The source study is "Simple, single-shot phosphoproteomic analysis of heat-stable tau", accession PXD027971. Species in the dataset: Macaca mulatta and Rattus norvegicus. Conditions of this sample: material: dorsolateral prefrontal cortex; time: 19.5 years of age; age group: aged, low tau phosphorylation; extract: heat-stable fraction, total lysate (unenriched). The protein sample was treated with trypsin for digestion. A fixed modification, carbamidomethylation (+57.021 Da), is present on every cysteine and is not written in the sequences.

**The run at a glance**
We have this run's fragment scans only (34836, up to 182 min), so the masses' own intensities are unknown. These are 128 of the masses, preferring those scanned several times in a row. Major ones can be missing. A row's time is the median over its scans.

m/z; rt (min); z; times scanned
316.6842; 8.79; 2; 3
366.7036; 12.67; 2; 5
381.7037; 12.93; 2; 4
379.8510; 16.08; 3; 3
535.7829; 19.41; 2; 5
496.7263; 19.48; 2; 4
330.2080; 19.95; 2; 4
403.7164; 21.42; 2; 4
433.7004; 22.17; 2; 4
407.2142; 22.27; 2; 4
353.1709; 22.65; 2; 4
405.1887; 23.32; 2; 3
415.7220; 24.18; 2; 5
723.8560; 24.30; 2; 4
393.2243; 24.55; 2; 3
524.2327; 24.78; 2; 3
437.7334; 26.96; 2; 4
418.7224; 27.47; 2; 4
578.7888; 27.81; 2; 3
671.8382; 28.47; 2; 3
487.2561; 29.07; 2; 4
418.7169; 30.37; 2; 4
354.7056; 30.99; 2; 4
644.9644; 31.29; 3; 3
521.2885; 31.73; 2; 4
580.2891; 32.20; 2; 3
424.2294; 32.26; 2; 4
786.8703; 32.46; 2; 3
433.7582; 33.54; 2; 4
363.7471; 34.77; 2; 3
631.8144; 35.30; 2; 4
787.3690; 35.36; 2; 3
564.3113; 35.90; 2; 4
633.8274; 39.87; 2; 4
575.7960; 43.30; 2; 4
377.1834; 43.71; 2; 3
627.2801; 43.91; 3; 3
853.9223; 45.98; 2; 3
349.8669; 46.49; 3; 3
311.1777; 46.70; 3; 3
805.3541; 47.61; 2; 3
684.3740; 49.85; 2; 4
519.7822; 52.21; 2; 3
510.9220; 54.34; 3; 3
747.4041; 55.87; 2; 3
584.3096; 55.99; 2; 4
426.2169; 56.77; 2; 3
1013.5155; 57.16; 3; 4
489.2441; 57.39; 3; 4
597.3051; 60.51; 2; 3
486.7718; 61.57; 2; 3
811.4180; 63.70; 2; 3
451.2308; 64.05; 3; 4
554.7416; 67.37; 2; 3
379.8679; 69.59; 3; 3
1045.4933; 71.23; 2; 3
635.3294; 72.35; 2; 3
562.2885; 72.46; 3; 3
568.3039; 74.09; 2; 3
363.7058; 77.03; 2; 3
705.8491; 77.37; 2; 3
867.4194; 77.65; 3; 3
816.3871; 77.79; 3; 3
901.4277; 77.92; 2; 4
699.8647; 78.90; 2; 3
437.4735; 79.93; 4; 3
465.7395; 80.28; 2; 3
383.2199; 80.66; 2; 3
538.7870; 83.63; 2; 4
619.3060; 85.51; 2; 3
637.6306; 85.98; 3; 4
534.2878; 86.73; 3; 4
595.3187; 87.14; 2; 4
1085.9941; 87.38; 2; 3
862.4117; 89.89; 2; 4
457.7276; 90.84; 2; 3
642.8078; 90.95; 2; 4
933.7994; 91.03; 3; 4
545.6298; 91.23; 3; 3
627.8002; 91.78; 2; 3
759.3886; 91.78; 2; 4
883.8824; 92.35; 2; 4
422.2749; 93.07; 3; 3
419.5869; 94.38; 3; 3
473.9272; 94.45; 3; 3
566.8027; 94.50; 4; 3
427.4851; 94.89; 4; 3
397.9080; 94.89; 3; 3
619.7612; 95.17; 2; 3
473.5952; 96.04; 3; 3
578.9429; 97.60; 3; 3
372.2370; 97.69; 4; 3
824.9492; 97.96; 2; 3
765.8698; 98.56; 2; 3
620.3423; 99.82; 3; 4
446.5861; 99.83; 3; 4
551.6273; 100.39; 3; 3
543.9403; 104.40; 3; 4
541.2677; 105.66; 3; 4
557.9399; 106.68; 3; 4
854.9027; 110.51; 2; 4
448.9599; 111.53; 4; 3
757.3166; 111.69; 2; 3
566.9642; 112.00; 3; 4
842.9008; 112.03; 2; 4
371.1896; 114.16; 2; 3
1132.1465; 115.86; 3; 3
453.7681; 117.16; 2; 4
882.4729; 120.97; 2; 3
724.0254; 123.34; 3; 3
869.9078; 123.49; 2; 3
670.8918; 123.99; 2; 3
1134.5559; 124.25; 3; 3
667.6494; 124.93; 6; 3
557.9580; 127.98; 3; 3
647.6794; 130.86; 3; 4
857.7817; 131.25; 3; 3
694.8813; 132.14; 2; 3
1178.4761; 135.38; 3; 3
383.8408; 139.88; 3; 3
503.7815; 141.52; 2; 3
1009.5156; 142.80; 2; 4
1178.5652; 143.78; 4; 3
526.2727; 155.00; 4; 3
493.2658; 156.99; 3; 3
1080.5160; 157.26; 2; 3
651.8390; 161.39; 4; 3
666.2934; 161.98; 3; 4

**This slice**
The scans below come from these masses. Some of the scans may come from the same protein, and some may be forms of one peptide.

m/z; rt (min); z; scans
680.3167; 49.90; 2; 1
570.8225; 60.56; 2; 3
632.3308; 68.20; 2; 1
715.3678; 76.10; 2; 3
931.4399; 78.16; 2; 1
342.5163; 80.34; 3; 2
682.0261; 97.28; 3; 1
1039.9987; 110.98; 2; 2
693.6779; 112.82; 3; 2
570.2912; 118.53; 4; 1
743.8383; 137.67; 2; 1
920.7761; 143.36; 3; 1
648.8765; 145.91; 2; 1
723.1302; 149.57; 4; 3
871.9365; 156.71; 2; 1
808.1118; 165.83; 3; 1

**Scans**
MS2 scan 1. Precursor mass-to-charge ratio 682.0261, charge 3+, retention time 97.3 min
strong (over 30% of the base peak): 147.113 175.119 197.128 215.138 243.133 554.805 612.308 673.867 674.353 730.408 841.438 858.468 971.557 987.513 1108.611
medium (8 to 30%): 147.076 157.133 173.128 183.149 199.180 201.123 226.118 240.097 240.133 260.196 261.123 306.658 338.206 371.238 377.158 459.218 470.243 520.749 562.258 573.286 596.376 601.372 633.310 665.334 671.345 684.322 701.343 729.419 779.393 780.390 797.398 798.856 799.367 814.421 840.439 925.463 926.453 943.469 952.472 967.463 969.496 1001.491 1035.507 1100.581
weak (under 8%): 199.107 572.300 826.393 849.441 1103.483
Top candidate: ELIEKN[+0.9840]SQLEQENNLLK as its M+1 isotope [fair, 70%]; else ELIEKNSQ[+0.9840]LEQENNLLK as its M+1 isotope [speculative, 20%]
Fragment matches under the best match: y7 858.468; a2 215.138; y8 987.513; y1 147.113; b2 243.133; y7-NH3 841.438; y6 730.408; b8-H2O 925.463; b8-NH3 926.453; y5 601.372; b8 943.469; y2 260.196; y8-H2O 969.496; int(KN[+0.9840]SQ) 459.218; b3-H2O 338.206; b7-H2O 797.398; y9 1100.581

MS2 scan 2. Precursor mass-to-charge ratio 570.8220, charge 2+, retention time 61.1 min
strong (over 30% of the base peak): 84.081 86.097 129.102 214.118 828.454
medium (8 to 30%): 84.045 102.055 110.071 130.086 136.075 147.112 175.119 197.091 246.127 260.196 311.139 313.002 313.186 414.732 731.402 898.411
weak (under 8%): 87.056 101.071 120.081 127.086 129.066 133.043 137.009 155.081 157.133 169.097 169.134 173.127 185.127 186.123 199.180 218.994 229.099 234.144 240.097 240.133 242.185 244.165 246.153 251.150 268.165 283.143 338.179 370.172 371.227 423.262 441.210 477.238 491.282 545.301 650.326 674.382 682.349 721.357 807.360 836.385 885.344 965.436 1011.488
Top candidate: VNVPGSQAQLK [firm, 99%]
Fragment matches: b2 214.118; y8 828.454; y1-H2O 129.102; Imm-L/I 86.097; Imm-K-NH3 84.081; y1 147.112; y8^2 414.732; y2 260.196; y1-NH3 130.086; Imm-Q-NH3 84.045; y7 731.402; b2-NH3 197.091; b3 313.186; b7 682.349; a2 186.123; int(PG) 155.081; y6 674.382; Imm-Q 101.071; int(PGSQ) 370.172; Imm-N 87.056; int(PGSQA) 441.210; y2-H2O 242.185; int(PG-CO) 127.086; y3-NH3 371.227

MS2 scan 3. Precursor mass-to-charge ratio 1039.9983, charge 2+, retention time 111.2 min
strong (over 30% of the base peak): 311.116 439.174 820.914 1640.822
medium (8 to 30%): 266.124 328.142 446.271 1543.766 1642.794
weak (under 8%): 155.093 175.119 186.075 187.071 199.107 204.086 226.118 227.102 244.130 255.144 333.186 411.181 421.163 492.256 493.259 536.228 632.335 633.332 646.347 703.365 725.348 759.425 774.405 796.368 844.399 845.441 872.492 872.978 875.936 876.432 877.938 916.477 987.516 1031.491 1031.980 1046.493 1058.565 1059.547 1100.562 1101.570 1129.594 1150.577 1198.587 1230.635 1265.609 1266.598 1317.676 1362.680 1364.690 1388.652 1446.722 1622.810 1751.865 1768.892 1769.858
Top candidate: [+42.0106]-MHQPPESTAAAAAAAADISAR [firm, 99%]
Fragment matches: y18 1640.822; b3 439.174; b2 311.116; y18^2 820.914; y17 1543.766; int(HQ) 266.124; y4 446.271; y15 1317.676; y10 916.477; y11 987.516; y12 1058.565; a3 411.181; y1 175.119; y18-H2O 1622.810; y9 845.441; y8 774.405; prec-NH3^2 1031.491; b3-H2O 421.163; int(QP) 226.118; y14 1230.635; y13 1129.594; y19-NH3 1751.865; y16 1446.722; y19-NH3^2 876.432; int(PE) 227.102; y19 1768.892; y7 703.365; b4 536.228; y3 333.186; int(PE-CO) 199.107; int(TAA) 244.130; y6 632.335; int(AD) 187.071; y19-H2O^2 875.936

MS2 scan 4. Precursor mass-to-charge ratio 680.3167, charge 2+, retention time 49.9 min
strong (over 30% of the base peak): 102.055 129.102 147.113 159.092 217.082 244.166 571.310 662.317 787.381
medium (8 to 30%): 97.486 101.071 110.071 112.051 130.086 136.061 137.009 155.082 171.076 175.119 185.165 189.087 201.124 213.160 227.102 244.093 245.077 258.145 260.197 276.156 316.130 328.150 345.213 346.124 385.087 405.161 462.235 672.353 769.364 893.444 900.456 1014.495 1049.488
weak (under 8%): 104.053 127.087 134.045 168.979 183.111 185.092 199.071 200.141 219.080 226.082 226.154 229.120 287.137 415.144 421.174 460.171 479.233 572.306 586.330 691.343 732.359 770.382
Top candidate: TDENIDTPETPK [firm, 99%]
Fragment matches: y1-H2O 129.102; b2 217.082; y1 147.113; y5 571.310; y7 787.381; y2 244.166; Imm-E 102.055; a2 189.087; y1-NH3 130.086; y6 672.353; y8 900.456; b3 346.124; y3 345.213; y7-H2O 769.364; int(TPE) 328.150; y9 1014.495; b2-H2O 199.071; y2-H2O 226.154; b4 460.171

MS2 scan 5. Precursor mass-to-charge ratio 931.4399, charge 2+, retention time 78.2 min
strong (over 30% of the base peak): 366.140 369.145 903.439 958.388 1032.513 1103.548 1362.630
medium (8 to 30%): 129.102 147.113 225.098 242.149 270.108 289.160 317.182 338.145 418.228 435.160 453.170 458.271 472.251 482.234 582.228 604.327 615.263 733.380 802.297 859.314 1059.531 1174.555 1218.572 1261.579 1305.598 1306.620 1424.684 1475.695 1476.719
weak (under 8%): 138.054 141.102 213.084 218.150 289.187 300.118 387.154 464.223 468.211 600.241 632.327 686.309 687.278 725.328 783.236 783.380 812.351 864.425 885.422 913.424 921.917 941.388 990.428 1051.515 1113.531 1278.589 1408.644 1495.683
Top candidate: GSGGGALGSDAPAMTSSPVSR [firm, 99%]
Fragment matches: y10 1032.513; y14 1362.630; y11 1103.548; b6-H2O 369.145; y12 1218.572; y15 1475.695; b7-H2O 482.234; y13 1305.598; y7 733.380; y4 458.271; int(GAL) 242.149; y6 632.327; y8 864.425; b11-H2O 812.351

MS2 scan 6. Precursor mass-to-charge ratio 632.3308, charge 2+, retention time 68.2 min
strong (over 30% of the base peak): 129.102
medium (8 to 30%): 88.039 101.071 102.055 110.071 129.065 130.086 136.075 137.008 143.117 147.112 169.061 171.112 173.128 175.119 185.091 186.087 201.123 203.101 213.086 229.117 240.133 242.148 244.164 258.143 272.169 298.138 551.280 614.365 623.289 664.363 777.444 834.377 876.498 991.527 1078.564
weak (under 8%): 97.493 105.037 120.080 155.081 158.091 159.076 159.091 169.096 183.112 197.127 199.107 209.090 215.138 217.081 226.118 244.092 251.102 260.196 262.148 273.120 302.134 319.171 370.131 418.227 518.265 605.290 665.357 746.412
Top candidate: GQSDVLLSTTSR [firm, 99%]
Fragment matches: y1 175.119; y6 664.363; y7 777.444; b2 186.087; y5 551.280; y10 1078.564; Imm-Q 101.071; b2-NH3 169.061; y8 876.498; y9 991.527; Imm-D 88.039; a2 158.091; int(SDV) 302.134; b4-H2O 370.131; y2 262.148; b3 273.120

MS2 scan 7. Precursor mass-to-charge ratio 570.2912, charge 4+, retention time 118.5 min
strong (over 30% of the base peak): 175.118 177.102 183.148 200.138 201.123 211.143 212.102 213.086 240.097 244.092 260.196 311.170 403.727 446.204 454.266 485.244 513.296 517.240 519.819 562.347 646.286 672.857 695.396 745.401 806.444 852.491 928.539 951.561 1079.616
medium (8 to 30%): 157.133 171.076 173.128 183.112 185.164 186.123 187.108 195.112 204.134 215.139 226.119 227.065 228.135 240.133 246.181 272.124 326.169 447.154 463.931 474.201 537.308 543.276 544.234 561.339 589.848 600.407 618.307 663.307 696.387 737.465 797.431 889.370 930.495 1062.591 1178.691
Top candidate: AKMDAEQDPNVQVDHLNLLK [firm, 99%]
Fragment matches: y12^2 695.396; b2 200.138; y8 951.561; b5 517.240; int(PNV) 311.170; y9 1079.616; b6 646.286; b4 446.204; y2 260.196; y7 852.491; y6 737.465; b8 889.370; y12^3 463.931; b2-NH3 183.112; y10 1178.691; int(MDAE) 447.154; y10^2 589.848; y9-NH3 1062.591; y5 600.407

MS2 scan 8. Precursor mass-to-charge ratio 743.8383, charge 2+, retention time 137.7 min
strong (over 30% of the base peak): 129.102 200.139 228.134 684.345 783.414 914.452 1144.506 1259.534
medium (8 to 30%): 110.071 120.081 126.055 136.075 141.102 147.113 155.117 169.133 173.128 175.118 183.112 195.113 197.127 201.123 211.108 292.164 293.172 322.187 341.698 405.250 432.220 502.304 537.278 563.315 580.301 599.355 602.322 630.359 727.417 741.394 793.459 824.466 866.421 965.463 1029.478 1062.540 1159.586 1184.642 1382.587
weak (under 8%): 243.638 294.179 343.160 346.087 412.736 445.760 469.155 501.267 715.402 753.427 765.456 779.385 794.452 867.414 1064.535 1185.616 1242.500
Top candidate: NLDDDMVFNTFR [firm, 99%]
Fragment matches: a2 200.139; y10 1259.534; y5 684.345; y6 783.414; y7 914.452; b2 228.134; y9 1144.506; Imm-F 120.081; y8 1029.478; y1 175.118; y4 537.278; y2 322.187; b2-NH3 211.108; y10-NH3 1242.500; int(DDD) 346.087; b3 343.160

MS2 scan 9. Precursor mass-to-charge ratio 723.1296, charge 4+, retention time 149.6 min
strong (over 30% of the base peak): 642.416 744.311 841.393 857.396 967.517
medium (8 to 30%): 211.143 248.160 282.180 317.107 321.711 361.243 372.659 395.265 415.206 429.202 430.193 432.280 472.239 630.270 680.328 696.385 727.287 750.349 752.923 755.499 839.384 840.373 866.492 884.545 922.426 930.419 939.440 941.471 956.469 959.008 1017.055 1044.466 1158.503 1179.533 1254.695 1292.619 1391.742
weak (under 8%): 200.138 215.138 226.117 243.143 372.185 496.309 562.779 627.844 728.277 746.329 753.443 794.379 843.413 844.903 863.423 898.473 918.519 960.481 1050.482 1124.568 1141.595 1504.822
Top candidate: unknown

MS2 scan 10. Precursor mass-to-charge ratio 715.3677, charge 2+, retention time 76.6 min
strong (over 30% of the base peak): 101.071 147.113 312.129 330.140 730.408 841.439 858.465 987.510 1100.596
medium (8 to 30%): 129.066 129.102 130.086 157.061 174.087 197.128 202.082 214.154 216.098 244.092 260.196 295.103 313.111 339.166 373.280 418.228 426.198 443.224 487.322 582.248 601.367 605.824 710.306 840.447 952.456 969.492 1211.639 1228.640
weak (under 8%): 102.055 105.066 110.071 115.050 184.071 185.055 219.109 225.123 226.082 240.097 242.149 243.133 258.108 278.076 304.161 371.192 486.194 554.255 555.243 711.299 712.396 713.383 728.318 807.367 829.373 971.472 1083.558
Top candidate: NSQLEQENNLLK [firm, 99%]
Fragment matches: y8 987.510; Imm-Q 101.071; b3 330.140; y9 1100.596; y7 858.465; y6 730.408; y1 147.113; b3-H2O 312.129; y7-NH3 841.439; y5 601.367; y2 260.196; b2 202.082; a2 174.087; y8-H2O 969.492; b4 443.224; b3-NH3 313.111; int(SQ) 216.098; y1-H2O 129.102; y1-NH3 130.086; y4 487.322; y10-H2O^2 605.824; b4-NH3 426.198; int(QL-CO) 214.154; y10 1228.640; int(EN) 244.092; y3 373.280; int(QLE) 371.192; b7 829.373; Imm-E 102.055; y9-NH3 1083.558; int(LE) 243.133; int(EQ-H2O) 240.097; int(EQ) 258.108; int(LE-H2O) 225.123; b2-H2O 184.071; y6-NH3 713.383; b2-NH3 185.055; b5-NH3 555.243; int(QL) 242.149; y6-H2O 712.396; int(EN-H2O) 226.082; b5-H2O 554.255; int(QENN) 486.194

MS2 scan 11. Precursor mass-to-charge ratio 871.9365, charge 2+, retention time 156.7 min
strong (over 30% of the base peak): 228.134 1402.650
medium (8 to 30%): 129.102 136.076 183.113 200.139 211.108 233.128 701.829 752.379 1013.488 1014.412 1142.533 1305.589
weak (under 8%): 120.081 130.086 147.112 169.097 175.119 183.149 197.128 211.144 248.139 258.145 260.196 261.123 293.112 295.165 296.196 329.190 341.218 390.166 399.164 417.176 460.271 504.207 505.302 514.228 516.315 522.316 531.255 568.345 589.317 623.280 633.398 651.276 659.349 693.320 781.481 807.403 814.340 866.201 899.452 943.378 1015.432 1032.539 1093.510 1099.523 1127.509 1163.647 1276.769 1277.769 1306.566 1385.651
Top candidate: LNIPYENFYEALEK [firm, 99%]
Fragment matches: b2 228.134; y11 1402.650; b2-NH3 211.108; y1-H2O 129.102; int(PY-CO) 233.128; y10 1305.589; y11^2 701.829; y9 1142.533; Imm-Y 136.076; y8 1013.488; a2 200.139; y6 752.379; int(PY) 261.123; Imm-F 120.081; y5 589.317; y7 899.452; y1 147.112; int(IP) 211.144; int(PYEN) 504.207; int(PYE) 390.166; b3 341.218; y4 460.271; int(IP-CO) 183.149; y1-NH3 130.086; y2-H2O 258.145; int(PYENFY) 814.340; y11-NH3^2 693.320; int(PYENF) 651.276; int(YE) 293.112

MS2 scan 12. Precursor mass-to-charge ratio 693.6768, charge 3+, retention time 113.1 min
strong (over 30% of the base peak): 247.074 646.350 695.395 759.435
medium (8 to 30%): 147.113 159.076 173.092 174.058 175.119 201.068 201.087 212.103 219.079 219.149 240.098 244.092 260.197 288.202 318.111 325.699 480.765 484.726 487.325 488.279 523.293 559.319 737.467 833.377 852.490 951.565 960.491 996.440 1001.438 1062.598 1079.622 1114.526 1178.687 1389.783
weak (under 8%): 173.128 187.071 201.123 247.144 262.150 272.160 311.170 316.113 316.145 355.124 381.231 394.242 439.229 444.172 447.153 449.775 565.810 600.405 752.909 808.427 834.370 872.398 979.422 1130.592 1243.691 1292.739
Against scan 7, this peptide measures about 199.13 Da lighter. Shared peaks include scan 7's y2, y5, y6, y7, y8, y9, y10 and y12^2. Moved by the same mass: that scan's b4 to 247.074 (b2 here), b5 to 318.111 (b3 here), b6 to 447.153 (b4 here).
Top candidate: MDAEQDPNVQVDHLNLLK [firm, 99%]
Fragment matches: b2 247.074; y12^2 695.395; b3 318.111; y9 1079.622; y12 1389.783; y7 852.490; y8 951.565; a2 219.079; y6 737.467; y9-NH3 1062.598; y10 1178.687; y1 147.113; y2 260.197; y4 487.325; y14-NH3^2 808.427; int(PNV) 311.170; b4 447.153; y13^2 752.909; y5 600.405; int(PNVQ) 439.229; int(DAE) 316.113; y11 1292.739; int(DAEQ) 444.172

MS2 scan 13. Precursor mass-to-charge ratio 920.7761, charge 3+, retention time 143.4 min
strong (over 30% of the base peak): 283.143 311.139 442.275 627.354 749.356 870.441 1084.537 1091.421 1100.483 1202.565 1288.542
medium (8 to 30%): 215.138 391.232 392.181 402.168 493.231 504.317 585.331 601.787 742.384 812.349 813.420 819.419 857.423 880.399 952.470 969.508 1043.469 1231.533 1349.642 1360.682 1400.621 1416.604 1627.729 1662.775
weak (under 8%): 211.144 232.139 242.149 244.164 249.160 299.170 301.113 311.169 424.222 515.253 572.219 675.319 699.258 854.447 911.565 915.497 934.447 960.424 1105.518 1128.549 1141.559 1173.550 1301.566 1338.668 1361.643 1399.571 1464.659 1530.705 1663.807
Top candidate: GAGDPSSSSSSGNPLVYLDVGADGQPLGR [good, 90%]
Fragment matches: y9 870.441; b13 1091.421; y4 442.275; y11 1084.537; y6 627.354; b16 1400.621; y7 742.384; int(YLD) 392.181; y13 1360.682; y8 813.420; y10 969.508; b15 1301.566; b4 301.113; y2 232.139; y24-NH3^2 1173.550

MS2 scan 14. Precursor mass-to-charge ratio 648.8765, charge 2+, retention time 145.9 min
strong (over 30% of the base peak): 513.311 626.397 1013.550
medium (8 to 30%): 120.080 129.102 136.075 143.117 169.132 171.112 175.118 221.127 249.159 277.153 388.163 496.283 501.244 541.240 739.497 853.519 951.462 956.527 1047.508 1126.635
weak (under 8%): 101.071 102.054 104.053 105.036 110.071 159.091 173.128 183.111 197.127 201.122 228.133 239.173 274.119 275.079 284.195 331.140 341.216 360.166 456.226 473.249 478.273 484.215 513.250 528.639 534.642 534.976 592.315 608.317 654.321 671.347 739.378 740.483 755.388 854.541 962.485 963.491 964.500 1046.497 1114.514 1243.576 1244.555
Top candidate: unassigned

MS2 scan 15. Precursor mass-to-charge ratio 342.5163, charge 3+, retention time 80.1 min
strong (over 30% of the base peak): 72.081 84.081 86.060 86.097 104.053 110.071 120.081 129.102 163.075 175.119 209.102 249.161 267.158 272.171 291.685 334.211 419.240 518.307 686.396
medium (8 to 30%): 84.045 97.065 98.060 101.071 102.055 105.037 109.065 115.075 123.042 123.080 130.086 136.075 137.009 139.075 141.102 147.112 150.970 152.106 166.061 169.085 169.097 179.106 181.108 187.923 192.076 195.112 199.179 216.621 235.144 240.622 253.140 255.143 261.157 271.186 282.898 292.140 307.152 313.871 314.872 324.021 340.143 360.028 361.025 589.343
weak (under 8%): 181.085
Top candidate: MAHPAVFPR [firm, 99%]
Fragment matches: y6 686.396; Imm-F 120.081; y2 272.171; Imm-H 110.071; Imm-V 72.081; Imm-M 104.053; y1 175.119; y4 518.307; y3 419.240; b3 340.143; y5 589.343; y2-NH3 255.143

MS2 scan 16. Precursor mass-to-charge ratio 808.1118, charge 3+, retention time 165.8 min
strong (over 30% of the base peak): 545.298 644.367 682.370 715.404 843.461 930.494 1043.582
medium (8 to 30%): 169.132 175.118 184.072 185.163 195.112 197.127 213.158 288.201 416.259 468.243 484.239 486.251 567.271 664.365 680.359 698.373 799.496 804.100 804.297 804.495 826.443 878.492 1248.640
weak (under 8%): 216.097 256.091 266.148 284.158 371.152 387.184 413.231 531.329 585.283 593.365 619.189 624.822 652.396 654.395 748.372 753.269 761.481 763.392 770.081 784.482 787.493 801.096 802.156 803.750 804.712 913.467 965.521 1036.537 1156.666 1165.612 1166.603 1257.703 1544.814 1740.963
Top candidate: VLGSEPVPVSAETLLSQAVEQLR [firm, 99%]
Fragment matches: y8 930.494; y9 1043.582; y6 715.404; y5 644.367; y7 843.461; b7 682.370; y4 545.298; y3 416.259; y1 175.118; int(PVSAE) 484.239; a2 185.163; b13-H2O 1248.640; b2 213.158; b5 486.251; b5-H2O 468.243; b9 878.492; int(PV-CO) 169.132; y2 288.201; y7-NH3 826.443; int(PV) 197.127; b7-H2O 664.365; y6-NH3 698.373; y10 1156.666; y8-NH3 913.467; y11 1257.703; y14 1544.814; int(SQ) 216.097; y7-H2O^2 413.231; int(PVS) 284.158; b12 1165.612; int(LGSE) 387.184; int(PVS-H2O) 266.148; int(PVSAET) 585.283; int(GSEP) 371.152; b10 965.521

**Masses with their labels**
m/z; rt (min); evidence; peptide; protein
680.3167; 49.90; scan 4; TDENIDTPETPK; Aftiphilin clathrin-binding box domain-containing protein (G7NA67)
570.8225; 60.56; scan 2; VNVPGSQAQLK; NUCB1
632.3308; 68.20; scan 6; GQSDVLLSTTSR; Aftiphilin clathrin-binding box domain-containing protein (G7NA67)
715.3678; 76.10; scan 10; NSQLEQENNLLK; TSC22D1
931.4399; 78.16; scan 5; GSGGGALGSDAPAMTSSPVSR; Protein FAM195B (G7NHA3)
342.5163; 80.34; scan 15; MAHPAVFPR; TSC22D1
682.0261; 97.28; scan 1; ELIEKN[+0.9840]SQLEQENNLLK as its M+1 isotope (uncertain); TSC22D1
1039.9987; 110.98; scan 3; [+42.0106]-MHQPPESTAAAAAAAADISAR; TSC22D1
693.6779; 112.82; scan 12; MDAEQDPNVQVDHLNLLK; NUCB1
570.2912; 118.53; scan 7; AKMDAEQDPNVQVDHLNLLK; NUCB1
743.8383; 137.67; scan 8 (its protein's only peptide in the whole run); NLDDDMVFNTFR; Pro-MCH (A0A8J8XXT0) (rests on one peptide)
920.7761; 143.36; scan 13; GAGDPSSSSSSGNPLVYLDVGADGQPLGR; PPIF
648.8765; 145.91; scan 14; no label; -
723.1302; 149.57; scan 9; no label; -
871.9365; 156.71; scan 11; LNIPYENFYEALEK; Neuroendocrine convertase 1 (G7MVG7)
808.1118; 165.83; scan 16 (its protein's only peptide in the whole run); VLGSEPVPVSAETLLSQAVEQLR; Pleckstrin-like proteiny domain-containing family O member 2 (G7MXT8) (rests on one peptide)

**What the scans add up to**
- Scans 1, 3, 10 and 15: 4 peptides of TSC22 domain family protein 1 (TSC22D1, A0A1D5RDM4). These scans cover residues 1-21, 23-31 and 1005-1021 of its 1066 residues.
- Scans 2, 7 and 12: 3 peptides of Nucleobindin-1 (NUCB1, F6ZVE3). These scans cover residues 117-136 and 219-229 of its 466 residues.
- Scans 4 and 6: 2 peptides of Aftiphilin clathrin-binding box domain-containing protein (EGK_05380, G7NA67). These scans cover residues 102-113 and 608-619 of its 936 residues.